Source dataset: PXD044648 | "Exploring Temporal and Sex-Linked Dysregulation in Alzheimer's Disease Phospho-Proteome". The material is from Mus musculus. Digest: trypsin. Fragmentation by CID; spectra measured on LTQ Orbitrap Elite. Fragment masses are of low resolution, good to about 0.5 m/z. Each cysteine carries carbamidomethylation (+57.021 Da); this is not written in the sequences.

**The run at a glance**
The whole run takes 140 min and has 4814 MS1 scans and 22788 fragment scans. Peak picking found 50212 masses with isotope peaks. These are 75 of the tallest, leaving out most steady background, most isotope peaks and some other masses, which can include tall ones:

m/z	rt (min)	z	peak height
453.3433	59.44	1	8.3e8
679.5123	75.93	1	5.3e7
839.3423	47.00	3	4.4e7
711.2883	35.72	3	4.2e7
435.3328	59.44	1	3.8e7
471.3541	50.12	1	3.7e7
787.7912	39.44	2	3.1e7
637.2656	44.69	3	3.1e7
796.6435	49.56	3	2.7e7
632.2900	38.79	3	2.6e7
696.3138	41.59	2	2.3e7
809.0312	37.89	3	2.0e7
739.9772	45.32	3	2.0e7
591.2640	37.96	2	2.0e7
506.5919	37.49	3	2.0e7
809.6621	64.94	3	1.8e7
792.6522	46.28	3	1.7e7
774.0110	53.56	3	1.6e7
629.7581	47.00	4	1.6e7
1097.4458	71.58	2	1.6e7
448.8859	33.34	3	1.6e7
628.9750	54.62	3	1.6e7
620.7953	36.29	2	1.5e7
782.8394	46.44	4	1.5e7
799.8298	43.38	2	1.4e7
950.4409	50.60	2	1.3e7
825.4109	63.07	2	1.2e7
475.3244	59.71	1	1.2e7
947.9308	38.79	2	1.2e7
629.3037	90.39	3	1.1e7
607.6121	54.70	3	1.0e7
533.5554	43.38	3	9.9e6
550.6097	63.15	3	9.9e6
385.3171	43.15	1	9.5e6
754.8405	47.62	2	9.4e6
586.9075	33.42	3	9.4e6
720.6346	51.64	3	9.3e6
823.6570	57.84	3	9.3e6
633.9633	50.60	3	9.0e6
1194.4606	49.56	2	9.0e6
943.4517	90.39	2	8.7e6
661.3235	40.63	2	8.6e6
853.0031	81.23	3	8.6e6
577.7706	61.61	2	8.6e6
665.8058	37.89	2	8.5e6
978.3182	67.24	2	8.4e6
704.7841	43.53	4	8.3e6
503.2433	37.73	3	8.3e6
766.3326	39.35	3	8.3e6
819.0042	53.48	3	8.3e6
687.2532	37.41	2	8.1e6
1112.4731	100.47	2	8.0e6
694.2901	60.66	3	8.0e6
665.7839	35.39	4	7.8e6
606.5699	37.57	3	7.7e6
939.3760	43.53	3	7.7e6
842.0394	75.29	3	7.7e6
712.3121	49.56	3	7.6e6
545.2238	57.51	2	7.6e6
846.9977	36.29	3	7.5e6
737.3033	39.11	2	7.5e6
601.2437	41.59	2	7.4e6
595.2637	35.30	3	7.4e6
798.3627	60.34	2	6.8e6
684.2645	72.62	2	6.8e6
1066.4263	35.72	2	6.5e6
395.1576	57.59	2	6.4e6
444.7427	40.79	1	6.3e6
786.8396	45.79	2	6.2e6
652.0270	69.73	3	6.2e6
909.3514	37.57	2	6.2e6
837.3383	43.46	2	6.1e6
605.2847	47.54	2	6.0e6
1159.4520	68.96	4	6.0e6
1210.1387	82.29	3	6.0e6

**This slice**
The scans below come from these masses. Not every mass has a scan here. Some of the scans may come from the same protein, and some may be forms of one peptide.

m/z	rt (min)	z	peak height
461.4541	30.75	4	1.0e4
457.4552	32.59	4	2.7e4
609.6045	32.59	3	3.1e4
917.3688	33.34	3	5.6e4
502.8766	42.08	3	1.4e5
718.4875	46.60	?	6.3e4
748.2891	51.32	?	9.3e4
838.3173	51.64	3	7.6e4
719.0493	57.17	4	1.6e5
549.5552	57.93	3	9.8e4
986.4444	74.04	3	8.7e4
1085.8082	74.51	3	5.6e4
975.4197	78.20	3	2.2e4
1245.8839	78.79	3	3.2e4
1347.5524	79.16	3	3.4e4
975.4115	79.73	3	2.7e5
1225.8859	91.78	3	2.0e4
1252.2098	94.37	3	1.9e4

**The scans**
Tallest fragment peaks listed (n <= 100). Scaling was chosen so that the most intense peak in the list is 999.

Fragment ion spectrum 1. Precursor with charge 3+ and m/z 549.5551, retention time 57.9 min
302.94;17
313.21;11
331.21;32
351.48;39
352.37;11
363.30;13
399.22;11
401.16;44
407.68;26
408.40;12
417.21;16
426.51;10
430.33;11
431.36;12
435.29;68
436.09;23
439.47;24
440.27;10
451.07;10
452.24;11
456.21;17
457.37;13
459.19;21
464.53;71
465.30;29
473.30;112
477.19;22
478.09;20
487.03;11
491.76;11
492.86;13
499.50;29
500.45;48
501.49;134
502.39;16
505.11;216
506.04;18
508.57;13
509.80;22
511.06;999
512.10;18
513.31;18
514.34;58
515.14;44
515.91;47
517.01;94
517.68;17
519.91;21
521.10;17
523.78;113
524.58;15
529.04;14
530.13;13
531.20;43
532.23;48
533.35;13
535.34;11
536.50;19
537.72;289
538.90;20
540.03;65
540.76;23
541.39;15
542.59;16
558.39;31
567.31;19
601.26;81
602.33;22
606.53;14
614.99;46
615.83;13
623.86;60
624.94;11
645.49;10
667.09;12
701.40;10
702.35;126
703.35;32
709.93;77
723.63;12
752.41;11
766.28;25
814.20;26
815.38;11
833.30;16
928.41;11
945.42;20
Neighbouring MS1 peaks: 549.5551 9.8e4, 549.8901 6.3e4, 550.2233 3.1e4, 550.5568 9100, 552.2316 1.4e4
Assigned peaks:
401.16  y3
514.34  y4
601.26  y5
702.35  y6
509.80  y9 2+
766.28  y13 2+
511.06  y13 3+
814.20  b7
407.68  b7 2+
945.42  b8
473.30  b8 2+
523.78  b9 2+
623.86  b11 2+
517.01  p-H3PO4 3+
602.33  y5 M+1
703.35  y6 M+1
815.38  b7 M+1
Call: DNDHFNAMTSLSS[+79.9663]K - 70%; DNDHFNAMTSLS[+79.9663]SK - 30%

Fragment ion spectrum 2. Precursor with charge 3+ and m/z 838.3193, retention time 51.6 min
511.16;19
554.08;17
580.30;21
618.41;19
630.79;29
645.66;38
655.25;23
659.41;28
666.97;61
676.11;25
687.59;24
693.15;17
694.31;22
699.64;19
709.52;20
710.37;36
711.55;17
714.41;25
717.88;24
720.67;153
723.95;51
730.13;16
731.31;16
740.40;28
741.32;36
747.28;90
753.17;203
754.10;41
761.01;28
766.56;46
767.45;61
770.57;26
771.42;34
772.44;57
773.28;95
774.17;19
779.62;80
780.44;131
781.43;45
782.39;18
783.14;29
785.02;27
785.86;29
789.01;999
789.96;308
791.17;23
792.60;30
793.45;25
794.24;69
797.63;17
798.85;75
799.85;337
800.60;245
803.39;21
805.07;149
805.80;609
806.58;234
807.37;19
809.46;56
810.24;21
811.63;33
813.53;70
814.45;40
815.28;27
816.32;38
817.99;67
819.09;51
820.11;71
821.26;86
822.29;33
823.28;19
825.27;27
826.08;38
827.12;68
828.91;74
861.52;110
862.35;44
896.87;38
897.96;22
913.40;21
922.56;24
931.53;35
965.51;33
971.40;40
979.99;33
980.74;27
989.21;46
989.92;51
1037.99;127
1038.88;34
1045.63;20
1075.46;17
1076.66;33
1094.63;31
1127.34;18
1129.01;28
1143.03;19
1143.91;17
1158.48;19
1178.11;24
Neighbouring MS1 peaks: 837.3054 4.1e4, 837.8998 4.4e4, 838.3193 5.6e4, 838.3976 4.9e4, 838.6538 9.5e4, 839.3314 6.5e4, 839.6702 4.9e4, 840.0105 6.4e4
Assigned peaks:
861.52  y15 2+
1037.99  y18 2+
753.17  y20-H3PO4 3+
694.31  b7-H3PO4
805.80  p-H3PO4 3+
Call: ASS[+79.9663]IDS[+79.9663]ASNTELQTHDMSSDEK - 65%; AS[+79.9663]SIDS[+79.9663]ASNTELQTHDMSSDEK - 25%; anything else - 10%

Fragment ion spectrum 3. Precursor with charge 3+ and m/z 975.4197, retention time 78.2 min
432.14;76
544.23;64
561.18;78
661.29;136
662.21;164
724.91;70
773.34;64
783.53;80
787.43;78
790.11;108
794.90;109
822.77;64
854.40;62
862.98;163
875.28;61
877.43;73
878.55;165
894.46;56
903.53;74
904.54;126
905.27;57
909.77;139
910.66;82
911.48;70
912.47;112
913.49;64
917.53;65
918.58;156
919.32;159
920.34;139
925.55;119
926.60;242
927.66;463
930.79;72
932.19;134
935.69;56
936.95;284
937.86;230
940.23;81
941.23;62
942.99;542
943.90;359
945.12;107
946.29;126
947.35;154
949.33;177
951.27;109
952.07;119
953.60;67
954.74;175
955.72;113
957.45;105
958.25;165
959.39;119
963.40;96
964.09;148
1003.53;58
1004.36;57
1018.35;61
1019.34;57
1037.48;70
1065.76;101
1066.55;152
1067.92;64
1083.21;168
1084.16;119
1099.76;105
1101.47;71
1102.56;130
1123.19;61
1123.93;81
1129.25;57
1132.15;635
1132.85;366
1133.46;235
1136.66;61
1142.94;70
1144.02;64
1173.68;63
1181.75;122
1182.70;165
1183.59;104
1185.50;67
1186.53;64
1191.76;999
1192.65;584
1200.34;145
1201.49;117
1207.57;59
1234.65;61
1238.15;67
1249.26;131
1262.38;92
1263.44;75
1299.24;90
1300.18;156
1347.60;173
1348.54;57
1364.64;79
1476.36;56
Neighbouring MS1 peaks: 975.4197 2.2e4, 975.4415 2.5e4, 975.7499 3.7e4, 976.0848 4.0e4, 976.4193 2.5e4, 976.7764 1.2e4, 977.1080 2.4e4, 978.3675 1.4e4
Assigned peaks:
432.14  y4
561.18  y5
662.21  y6
790.11  y7
919.32  y8
1262.38  y11
724.91  y13 2+
862.98  y15 2+
912.47  y16 2+
1101.47  b10
1200.34  b11
1067.92  b19 2+
1132.15  b20 2+
1182.70  b21 2+
544.23  y5-NH3
1191.76  y22-H3PO4 2+
875.28  b9-H3PO4
1102.56  b11-H3PO4
1133.46  b21-H3PO4 2+
1083.21  b20-H3PO4 2+ or b10-H2O
942.99  p-H3PO4 3+
1201.49  b11 M+1
1263.44  y11 M+1
Call: LQSDS[+79.9663]SSSTQVFESVDEVEQTEAEGR - 25%; LQSDSS[+79.9663]SSTQVFESVDEVEQTEAEGR - 25%; LQS[+79.9663]DSSSSTQVFESVDEVEQTEAEGR - 25%; LQSDSSS[+79.9663]STQVFESVDEVEQTEAEGR - 15%; anything else - 10%

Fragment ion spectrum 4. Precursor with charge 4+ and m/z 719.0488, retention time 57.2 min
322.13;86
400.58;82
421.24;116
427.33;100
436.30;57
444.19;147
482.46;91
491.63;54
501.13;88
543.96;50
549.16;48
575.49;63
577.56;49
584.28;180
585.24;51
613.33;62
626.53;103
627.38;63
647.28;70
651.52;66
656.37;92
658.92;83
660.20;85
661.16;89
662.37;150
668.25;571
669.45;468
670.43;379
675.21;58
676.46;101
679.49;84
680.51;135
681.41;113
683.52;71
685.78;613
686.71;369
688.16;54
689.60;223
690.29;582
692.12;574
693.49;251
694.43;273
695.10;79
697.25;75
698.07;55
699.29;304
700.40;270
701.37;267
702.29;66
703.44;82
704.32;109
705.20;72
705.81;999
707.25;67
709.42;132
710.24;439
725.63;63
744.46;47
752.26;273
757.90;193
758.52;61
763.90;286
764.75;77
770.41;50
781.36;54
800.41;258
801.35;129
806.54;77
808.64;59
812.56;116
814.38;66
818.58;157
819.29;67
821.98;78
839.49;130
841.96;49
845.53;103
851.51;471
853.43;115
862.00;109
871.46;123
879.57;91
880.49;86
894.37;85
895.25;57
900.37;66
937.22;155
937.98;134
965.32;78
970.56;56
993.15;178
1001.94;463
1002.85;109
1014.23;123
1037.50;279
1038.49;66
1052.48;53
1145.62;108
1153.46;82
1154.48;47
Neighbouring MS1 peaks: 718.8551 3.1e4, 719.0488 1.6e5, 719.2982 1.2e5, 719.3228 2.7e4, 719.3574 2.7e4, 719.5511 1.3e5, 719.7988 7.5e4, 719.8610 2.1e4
Assigned peaks:
322.13  y2
421.24  y3
584.28  y4
699.29  y5
800.41  y6
871.46  y7
680.51  y11 2+
744.46  y12 2+
845.53  y14 2+
613.33  b6
757.90  b14 2+
937.22  b17 2+
1001.94  b18 2+
668.25  b18 3+
1037.50  b19 2+
692.12  b19 3+
1145.62  b21 2+
851.51  b23 3+
853.43  y7-H2O
543.96  b11-H3PO4 2+
585.24  y4 M+1
801.35  y6 M+1
Call: RSPQGSSES[+79.9663]TSSDKEDDEATDYVFR - 55%; RSPQGSSEST[+79.9663]SSDKEDDEATDYVFR - 15%; RSPQGSSESTS[+79.9663]SDKEDDEATDYVFR - 10%; RSPQGSS[+79.9663]ESTSSDKEDDEATDYVFR - 5%

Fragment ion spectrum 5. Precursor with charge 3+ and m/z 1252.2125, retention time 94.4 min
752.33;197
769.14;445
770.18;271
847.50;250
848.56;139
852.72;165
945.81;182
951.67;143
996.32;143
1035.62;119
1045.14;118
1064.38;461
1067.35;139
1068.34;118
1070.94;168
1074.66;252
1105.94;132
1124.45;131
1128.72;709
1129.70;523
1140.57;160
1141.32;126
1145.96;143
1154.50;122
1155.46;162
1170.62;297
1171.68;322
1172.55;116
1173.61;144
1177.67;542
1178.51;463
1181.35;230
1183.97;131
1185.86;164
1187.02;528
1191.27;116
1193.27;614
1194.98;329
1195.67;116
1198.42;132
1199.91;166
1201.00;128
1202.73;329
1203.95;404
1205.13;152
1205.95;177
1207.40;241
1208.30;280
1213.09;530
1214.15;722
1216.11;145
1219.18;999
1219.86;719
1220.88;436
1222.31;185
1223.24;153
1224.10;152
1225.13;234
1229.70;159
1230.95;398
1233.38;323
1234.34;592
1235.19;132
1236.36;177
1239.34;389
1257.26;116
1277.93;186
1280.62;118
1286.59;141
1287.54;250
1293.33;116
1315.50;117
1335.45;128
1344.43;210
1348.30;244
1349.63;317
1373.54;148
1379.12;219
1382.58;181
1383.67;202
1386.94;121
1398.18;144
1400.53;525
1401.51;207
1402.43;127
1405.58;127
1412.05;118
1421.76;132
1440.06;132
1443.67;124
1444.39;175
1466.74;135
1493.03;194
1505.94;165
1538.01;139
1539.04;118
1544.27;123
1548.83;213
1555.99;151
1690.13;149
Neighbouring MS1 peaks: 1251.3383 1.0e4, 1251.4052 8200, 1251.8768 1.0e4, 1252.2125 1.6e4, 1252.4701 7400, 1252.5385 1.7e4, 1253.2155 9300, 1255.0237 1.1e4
Assigned peaks:
847.50  y9
1170.62  y12
769.14  y16 2+
1177.67  y23 2+
996.32  b9
1067.35  b10
1400.53  b13
1421.76  y15-H2O
1193.27  y24-H3PO4 2+
1128.72  y23-H3PO4 2+ or y22 2+
1382.58  y14 or b13-H2O
1219.18  p-H3PO4 3+
848.56  y9 M+1
1068.34  b10 M+1
1401.51  b13 M+1
Call: EAHESSEPEAFGEPAS[+79.9663]EGES[+79.9663]PGPDPLLSVSLGGLSK via the M+1 peak - 80%; anything else - 20%

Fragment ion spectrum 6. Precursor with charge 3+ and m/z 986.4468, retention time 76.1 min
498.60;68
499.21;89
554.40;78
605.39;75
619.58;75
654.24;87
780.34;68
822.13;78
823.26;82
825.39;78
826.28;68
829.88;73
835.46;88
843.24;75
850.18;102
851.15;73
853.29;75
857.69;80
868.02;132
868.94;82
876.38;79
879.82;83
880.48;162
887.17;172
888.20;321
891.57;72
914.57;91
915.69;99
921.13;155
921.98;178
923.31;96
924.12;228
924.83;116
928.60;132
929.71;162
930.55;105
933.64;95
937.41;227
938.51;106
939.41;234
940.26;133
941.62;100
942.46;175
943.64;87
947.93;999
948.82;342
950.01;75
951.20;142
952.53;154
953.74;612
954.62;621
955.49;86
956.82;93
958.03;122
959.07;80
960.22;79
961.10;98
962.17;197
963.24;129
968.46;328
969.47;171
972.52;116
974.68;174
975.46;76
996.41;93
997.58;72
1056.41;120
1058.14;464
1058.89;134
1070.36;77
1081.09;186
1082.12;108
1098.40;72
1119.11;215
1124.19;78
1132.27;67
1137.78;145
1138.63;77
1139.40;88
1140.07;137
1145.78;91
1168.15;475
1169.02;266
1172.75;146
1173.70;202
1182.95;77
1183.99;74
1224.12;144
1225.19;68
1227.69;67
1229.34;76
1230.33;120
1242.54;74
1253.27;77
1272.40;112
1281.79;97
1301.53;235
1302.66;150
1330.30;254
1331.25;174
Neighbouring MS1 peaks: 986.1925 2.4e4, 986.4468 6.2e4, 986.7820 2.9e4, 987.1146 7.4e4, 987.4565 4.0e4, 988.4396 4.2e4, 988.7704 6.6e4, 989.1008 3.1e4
Assigned peaks:
996.41  y10
619.58  y12 2+
1058.14  y19 2+
1139.40  y20 2+
1168.15  y21 2+
1301.53  y24 2+
1330.30  y25 2+
843.24  b9
605.39  b7-H2O
953.74  p-H3PO4 3+
997.58  y10 M+1
Call: GLQGPGLGYPTS[+79.9663]S[+79.9663]TEDLQPGHSSASLIK - 15%; GLQGPGLGYPTSS[+79.9663]T[+79.9663]EDLQPGHSSASLIK - 10%; GLQGPGLGYPT[+79.9663]S[+79.9663]STEDLQPGHSSASLIK - 10%; GLQGPGLGYPTSSTEDLQPGHS[+79.9663]SAS[+79.9663]LIK - 10%; anything else - 55%

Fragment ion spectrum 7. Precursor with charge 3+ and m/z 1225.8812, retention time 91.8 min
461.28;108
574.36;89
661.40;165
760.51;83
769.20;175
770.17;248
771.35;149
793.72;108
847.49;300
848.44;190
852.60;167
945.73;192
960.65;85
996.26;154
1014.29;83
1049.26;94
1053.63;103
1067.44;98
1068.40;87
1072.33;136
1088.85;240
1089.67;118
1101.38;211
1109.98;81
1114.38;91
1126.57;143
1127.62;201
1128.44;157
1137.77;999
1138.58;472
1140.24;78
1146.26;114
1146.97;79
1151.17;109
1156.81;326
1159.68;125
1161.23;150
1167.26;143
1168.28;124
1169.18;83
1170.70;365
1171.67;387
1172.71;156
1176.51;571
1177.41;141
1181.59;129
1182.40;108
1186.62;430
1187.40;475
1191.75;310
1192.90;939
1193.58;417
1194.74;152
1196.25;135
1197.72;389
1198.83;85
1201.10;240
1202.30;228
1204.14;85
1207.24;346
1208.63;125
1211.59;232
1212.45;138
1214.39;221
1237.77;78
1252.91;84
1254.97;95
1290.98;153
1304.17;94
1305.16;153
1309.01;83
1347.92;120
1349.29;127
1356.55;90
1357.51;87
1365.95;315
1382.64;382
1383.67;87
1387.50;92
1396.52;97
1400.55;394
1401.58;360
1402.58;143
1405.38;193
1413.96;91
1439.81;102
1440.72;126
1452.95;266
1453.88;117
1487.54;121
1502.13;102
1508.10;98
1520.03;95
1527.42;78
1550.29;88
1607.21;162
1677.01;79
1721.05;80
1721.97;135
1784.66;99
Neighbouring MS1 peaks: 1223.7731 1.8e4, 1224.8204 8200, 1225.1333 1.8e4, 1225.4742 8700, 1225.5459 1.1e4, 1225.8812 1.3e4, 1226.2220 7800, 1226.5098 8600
Assigned peaks:
461.28  y5
574.36  y6
661.40  y7
760.51  y8
847.49  y9
960.65  y10
1170.70  y12
1382.64  y14
1439.81  y15
852.60  y17 2+
945.73  y19 2+
1053.63  y21 2+
1137.77  y23 2+
1304.17  y26 2+
1452.95  y29 2+
770.17  b7
996.26  b9
1067.44  b10
1214.39  b11
1400.55  b13
1784.66  b17
1252.91  b24 2+
1413.96  b27 2+
1607.21  b31 2+
1721.05  b34 2+
1181.59  y25-H3PO4 2+
1088.85  y22 2+ or y23-H3PO4 2+
1146.26  b23-H3PO4 2+ or b22 2+
1192.90  p-H3PO4 3+
771.35  b7 M+1
848.44  y9 M+1
1383.67  y14 M+1
1401.58  b13 M+1
Call: EAHESSEPEAFGEPASEGES[+79.9663]PGPDPLLSVSLGGLSK via the M+2 peak - 95%

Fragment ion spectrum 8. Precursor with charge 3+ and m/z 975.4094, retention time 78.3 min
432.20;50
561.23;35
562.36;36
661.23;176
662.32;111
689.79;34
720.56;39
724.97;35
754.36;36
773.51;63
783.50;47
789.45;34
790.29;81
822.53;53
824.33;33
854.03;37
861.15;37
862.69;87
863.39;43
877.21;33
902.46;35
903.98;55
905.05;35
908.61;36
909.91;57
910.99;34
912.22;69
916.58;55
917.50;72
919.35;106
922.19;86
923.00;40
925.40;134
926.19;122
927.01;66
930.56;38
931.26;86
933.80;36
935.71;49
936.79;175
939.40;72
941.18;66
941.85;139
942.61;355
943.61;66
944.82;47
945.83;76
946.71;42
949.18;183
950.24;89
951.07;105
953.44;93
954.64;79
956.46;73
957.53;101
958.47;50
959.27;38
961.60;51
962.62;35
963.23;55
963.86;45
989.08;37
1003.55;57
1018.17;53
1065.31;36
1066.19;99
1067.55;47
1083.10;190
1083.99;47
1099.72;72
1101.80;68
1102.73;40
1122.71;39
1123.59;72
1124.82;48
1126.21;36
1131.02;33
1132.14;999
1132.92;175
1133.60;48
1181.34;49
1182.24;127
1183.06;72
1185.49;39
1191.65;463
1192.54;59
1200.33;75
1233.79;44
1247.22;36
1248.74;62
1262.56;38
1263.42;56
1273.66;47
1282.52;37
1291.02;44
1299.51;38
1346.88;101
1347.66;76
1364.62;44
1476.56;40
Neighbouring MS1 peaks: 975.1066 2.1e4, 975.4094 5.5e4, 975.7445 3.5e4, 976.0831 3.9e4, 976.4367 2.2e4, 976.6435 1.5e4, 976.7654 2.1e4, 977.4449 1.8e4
Assigned peaks:
432.20  y4
561.23  y5
790.29  y7
919.35  y8
1262.56  y11
862.69  y15 2+
1200.33  b11
1476.56  b13
1132.14  b20 2+
1346.88  b24 2+
1083.10  b20-H3PO4 2+
1182.24  b21 2+ or b11-H2O
942.61  p-H3PO4 3+
Call: LQSDSS[+79.9663]SSTQVFESVDEVEQTEAEGR - 20%; LQSDS[+79.9663]SSSTQVFESVDEVEQTEAEGR - 20%; LQS[+79.9663]DSSSSTQVFESVDEVEQTEAEGR - 20%; LQSDSSS[+79.9663]STQVFESVDEVEQTEAEGR - 15%; anything else - 25%

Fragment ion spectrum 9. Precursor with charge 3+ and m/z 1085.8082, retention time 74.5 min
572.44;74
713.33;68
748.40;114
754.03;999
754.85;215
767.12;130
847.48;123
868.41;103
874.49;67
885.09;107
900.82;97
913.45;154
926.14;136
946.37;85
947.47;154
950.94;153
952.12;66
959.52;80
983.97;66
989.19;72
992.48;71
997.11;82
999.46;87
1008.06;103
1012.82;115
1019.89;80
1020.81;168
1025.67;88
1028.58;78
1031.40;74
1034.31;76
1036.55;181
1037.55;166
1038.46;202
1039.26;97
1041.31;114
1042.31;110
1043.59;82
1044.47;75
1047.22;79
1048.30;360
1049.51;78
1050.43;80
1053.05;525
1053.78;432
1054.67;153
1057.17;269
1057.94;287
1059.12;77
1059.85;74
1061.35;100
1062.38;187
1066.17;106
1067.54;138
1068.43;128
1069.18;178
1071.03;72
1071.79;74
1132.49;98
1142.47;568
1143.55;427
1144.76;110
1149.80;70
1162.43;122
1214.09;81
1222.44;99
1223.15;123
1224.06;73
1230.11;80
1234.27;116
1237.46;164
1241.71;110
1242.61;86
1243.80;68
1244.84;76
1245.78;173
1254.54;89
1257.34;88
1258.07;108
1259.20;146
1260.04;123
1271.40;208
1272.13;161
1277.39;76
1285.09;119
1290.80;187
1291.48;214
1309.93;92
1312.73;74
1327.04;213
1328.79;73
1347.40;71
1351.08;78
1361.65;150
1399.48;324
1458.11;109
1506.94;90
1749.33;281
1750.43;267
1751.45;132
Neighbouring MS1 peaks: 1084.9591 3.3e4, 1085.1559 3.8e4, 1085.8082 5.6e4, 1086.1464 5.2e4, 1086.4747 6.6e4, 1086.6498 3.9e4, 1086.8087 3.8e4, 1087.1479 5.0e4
Assigned peaks:
748.40  y7
847.48  y8
946.37  y9
1142.47  y11
1241.71  y12
1312.73  y13
1506.94  y15
754.03  y15 2+
947.47  y18 2+
1309.93  y24 2+
767.12  b6
1031.40  b8
1008.06  b17 2+
1254.54  b22 2+
1028.58  y10-NH3
1062.38  b9-H3PO4
1257.34  b10-H2O
1048.30  y20 2+ or b18-H2O 2+
1053.05  p-H3PO4 3+
1143.55  y11 M+1
1242.61  y12 M+1
Call: CYSVQEPS[+79.9663]EDSEEEPPAVPVVVAESQSAR - 45%; CYS[+79.9663]VQEPSEDSEEEPPAVPVVVAESQSAR - 25%; CYSVQEPSEDS[+79.9663]EEEPPAVPVVVAESQSAR - 15%; CY[+79.9663]SVQEPSEDSEEEPPAVPVVVAESQSAR - 5%

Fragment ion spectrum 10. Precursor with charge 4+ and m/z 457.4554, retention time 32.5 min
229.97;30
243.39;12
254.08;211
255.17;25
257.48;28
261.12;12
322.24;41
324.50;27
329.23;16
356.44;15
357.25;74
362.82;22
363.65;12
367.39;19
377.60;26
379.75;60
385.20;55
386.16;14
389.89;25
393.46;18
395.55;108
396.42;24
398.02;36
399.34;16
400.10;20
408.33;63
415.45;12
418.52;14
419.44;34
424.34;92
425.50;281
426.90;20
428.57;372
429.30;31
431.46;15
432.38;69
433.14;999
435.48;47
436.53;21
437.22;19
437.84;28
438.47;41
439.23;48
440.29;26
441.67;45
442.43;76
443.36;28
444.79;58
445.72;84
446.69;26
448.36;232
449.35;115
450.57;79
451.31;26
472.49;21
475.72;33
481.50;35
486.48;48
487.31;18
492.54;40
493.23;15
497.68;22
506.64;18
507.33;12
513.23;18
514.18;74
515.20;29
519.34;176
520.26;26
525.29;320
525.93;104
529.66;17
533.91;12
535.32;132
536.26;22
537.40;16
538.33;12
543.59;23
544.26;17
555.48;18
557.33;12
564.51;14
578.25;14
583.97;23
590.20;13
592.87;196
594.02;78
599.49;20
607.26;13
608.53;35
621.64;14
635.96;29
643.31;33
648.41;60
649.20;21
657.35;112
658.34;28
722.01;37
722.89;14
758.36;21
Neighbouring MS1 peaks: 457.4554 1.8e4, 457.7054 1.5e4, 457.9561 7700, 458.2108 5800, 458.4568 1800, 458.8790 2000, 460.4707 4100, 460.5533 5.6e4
Assigned peaks:
535.32  y9 2+
657.35  y11 2+
254.08  b2
385.20  b3
514.18  b4
643.31  b5
758.36  b6
635.96  b11-H3PO4 2+
424.34  b11-H3PO4 3+
525.29  y13 3+ or y14-H3PO4 3+
433.14  p-H3PO4 4+
386.16  b3 M+1
515.20  b4 M+1
Call: RPMEEDGEEKS[+79.9663]PSKK - 95%; RPMEEDGEEKSPS[+79.9663]KK - 5%

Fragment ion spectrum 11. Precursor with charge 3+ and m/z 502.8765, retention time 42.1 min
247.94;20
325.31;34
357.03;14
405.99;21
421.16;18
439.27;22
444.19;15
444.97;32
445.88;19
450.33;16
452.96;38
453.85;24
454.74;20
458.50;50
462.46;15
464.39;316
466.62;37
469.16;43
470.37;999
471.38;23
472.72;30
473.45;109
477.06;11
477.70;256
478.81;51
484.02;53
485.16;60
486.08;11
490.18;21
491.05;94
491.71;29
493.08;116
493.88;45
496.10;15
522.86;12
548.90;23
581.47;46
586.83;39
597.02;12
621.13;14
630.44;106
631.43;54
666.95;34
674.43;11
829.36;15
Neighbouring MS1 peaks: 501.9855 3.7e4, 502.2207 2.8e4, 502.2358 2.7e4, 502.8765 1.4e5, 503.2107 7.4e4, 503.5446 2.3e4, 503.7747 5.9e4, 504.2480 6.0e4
Assigned peaks:
325.31  y5 2+
439.27  y7 2+
586.83  y10 2+
630.44  y11 2+
473.45  b9 2+
666.95  b12 2+
581.47  y11-H3PO4 2+
464.39  b9-H2O 2+
493.08  b10-H3PO4 2+
470.37  p-H3PO4 3+
Call: CSSGAS[+79.9663]LDSHLHR - 65%; CSSGASLDS[+79.9663]HLHR - 20%; CSS[+79.9663]GASLDSHLHR - 10%

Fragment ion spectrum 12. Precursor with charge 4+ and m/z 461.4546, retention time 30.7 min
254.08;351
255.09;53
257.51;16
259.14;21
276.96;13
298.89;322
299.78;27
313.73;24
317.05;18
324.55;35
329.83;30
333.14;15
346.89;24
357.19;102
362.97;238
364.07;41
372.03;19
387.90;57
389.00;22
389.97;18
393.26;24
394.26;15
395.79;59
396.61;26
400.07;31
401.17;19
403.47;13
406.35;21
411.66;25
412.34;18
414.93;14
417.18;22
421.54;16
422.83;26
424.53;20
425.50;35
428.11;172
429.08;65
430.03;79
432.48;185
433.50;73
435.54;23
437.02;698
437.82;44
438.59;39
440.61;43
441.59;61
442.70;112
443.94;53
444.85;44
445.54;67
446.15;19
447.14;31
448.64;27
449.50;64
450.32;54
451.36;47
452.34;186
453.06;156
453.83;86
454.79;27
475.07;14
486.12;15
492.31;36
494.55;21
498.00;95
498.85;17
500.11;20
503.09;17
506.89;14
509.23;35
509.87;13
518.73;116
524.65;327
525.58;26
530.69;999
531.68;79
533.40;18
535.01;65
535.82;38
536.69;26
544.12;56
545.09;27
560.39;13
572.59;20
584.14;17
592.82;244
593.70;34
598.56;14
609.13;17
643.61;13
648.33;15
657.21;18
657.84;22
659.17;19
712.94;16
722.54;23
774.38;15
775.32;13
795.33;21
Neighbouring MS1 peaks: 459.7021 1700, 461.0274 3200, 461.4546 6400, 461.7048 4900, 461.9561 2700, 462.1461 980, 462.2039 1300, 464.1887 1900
Assigned peaks:
442.70  y7 2+
357.19  y9 3+
592.82  y10 2+
530.69  y13 3+
254.08  b2
498.00  y8-H2O 2+ or y13-H3PO4 3+
437.02  p-H3PO4 4+
Call: RPM[+15.9949]EEDGEEKS[+79.9663]PSKK - 85%; RPM[+15.9949]EEDGEEKSPS[+79.9663]KK - 10%

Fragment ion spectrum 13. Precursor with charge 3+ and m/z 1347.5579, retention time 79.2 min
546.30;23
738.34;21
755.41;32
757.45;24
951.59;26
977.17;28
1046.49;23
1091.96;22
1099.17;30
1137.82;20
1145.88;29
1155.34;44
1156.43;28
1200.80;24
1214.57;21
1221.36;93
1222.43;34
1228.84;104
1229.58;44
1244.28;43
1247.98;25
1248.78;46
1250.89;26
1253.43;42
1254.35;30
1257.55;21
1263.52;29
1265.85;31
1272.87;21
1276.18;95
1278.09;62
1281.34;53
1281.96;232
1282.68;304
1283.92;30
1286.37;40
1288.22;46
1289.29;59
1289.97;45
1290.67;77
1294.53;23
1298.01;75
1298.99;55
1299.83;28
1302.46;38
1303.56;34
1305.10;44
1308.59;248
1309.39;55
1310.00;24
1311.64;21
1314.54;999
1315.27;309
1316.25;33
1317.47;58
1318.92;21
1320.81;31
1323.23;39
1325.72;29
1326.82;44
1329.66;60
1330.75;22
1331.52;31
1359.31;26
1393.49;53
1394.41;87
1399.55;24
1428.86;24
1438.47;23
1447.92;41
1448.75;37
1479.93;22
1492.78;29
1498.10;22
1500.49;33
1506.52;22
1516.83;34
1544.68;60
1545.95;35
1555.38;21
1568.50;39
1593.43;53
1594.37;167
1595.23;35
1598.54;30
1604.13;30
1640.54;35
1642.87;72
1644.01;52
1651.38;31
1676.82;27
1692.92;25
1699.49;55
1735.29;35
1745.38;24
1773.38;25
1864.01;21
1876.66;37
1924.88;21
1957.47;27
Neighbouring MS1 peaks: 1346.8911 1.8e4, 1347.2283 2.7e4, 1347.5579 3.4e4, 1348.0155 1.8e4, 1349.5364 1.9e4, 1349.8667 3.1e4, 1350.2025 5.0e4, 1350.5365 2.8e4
Assigned peaks:
546.30  y4
1253.43  y9
1598.54  y12
1957.47  y15
1594.37  y27 2+
755.41  b7
1046.49  b10
977.17  b19 2+
1221.36  b23 2+
1500.49  y12-H3PO4
1492.78  b28-H3PO4 2+
1314.54  p-H3PO4 3+
1254.35  y9 M+1
Call: SPLCLALPGHPGALEGRPEEDEDTEDS[+79.9663]EES[+79.9663]DEELR via the M+2 peak - 90%; SPLCLALPGHPGALEGRPEEDEDT[+79.9663]EDSEES[+79.9663]DEELR via the M+2 peak - 5%

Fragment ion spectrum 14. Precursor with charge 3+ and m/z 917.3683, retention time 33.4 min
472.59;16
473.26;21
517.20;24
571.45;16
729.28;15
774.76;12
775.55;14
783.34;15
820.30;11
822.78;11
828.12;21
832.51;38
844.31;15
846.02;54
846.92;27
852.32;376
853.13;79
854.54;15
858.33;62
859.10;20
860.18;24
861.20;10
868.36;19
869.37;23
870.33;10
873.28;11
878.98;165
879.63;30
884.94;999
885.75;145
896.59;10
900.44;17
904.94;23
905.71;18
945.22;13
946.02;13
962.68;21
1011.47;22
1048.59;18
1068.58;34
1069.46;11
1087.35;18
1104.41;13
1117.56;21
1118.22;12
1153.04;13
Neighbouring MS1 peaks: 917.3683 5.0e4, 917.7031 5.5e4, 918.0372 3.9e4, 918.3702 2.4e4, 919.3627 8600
Assigned peaks:
517.20  y4
832.51  y14 2+
1117.56  b20 2+
904.94  y16-H3PO4 2+
962.68  y17-H3PO4 2+
1068.58  b20-H3PO4 2+
884.94  p-H3PO4 3+
Call: AVEEQGDDQDS[+79.9663]EKS[+79.9663]KPAGSDGERR - 70%; AVEEQGDDQDS[+79.9663]EKSKPAGS[+79.9663]DGERR - 15%; anything else - 15%

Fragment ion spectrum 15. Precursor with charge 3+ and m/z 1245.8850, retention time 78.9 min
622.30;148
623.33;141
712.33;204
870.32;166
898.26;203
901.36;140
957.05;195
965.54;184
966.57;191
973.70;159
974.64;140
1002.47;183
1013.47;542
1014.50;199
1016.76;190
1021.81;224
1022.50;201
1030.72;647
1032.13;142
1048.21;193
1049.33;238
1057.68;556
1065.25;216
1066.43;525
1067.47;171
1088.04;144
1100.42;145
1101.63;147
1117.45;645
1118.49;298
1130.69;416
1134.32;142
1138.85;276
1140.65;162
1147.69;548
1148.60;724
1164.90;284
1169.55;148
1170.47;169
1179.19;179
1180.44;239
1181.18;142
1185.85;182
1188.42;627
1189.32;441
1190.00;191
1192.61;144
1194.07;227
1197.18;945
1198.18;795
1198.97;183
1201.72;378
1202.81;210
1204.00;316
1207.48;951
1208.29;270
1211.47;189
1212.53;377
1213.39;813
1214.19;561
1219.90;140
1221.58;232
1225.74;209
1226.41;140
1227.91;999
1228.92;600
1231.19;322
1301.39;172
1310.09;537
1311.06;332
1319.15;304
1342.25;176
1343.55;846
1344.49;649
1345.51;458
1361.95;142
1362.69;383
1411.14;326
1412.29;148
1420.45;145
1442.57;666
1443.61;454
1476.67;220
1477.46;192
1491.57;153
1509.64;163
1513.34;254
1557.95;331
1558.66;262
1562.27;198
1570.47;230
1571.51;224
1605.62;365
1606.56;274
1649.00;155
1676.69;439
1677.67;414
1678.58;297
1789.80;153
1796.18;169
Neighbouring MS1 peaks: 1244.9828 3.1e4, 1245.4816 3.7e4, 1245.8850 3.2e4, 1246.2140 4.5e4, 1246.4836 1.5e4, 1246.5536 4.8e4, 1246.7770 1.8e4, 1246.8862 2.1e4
Assigned peaks:
712.33  y6
898.26  y8
1013.47  y9
1100.42  y10
1343.55  y12
1442.57  y13
1605.62  y14
1676.69  y15
1789.80  y16
1016.76  y18 2+
1130.69  y20 2+
1310.09  y23 2+
1411.14  y25 2+
1509.64  y27 2+
1557.95  y28 2+
622.30  b6
1117.45  b11
1476.67  b14
1030.72  b19 2+
1066.43  b20 2+
1147.69  b21 2+
1197.18  b22 2+
1570.47  b29 2+
1211.47  y11-NH3
1002.47  b10 or y10-H3PO4
1213.39  p-H3PO4 3+
1014.50  y9 M+1
1118.49  b11 M+1
1344.49  y12 M+1
1443.61  y13 M+1
1606.56  y14 M+1
1677.67  y15 M+1
Call: AQGDHLPPVSDPFDNNNQIAYVDQSDSVDSS[+79.9663]PVK - 75%; AQGDHLPPVSDPFDNNNQIAYVDQSDSVDS[+79.9663]SPVK - 20%

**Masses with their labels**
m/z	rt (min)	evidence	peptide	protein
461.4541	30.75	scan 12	RPM[+15.9949]EEDGEEKS[+79.9663]PSKK (site uncertain)	Ilf3
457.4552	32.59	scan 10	RPMEEDGEEKS[+79.9663]PSKK (site uncertain)	Ilf3
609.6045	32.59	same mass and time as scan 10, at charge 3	RPMEEDGEEKS[+79.9663]PSKK (site uncertain)	Ilf3
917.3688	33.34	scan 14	AVEEQGDDQDS[+79.9663]EKS[+79.9663]KPAGSDGERR (site uncertain)	Hnrnpul2
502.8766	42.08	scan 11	CSSGAS[+79.9663]LDSHLHR (site uncertain)	Sgsm1
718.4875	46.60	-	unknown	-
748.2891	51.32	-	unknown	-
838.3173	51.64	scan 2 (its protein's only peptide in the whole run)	ASS[+79.9663]IDS[+79.9663]ASNTELQTHDMSSDEK (site uncertain)	Lrba (rests on one peptide)
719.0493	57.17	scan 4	RSPQGSSES[+79.9663]TSSDKEDDEATDYVFR (site uncertain)	Sgsm1
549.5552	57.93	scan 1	DNDHFNAMTSLSS[+79.9663]K (site uncertain)	Vps13a
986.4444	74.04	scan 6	GLQGPGLGYPTS[+79.9663]S[+79.9663]TEDLQPGHSSASLIK (only a guess)	Kiaa1549, if the peptide is right
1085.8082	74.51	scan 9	CYSVQEPS[+79.9663]EDSEEEPPAVPVVVAESQSAR (site uncertain)	Aatk
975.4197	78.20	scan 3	LQSDS[+79.9663]SSSTQVFESVDEVEQTEAEGR (site uncertain)	Sgsm1
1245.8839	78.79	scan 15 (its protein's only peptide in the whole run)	AQGDHLPPVSDPFDNNNQIAYVDQSDSVDSS[+79.9663]PVK (site uncertain)	Usp31 (rests on one peptide)
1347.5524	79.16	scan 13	SPLCLALPGHPGALEGRPEEDEDTEDS[+79.9663]EES[+79.9663]DEELR via the M+2 peak (site uncertain)	Aatk
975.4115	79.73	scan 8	LQSDSS[+79.9663]SSTQVFESVDEVEQTEAEGR (only a guess)	Sgsm1, if the peptide is right
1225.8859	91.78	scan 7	EAHESSEPEAFGEPASEGES[+79.9663]PGPDPLLSVSLGGLSK via the M+2 peak	Aatk
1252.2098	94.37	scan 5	EAHESSEPEAFGEPAS[+79.9663]EGES[+79.9663]PGPDPLLSVSLGGLSK via the M+1 peak (uncertain)	Aatk, if the peptide is right

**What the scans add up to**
- Scans 3, 4 and 11: 3 peptides of Small G protein signaling modulator 1 (Sgsm1, Q8BPQ7). These scans cover residues 396-420, 628-640 and 665-690 of its 1093 residues. Scan 8 may belong here too.
- Scans 7, 9 and 13: 3 peptides of Serine/threonine-protein kinase LMTK1 (Aatk, Q80YE4). These scans cover residues 957-992 and 1133-1196 of its 1365 residues. Scan 5 may belong here too.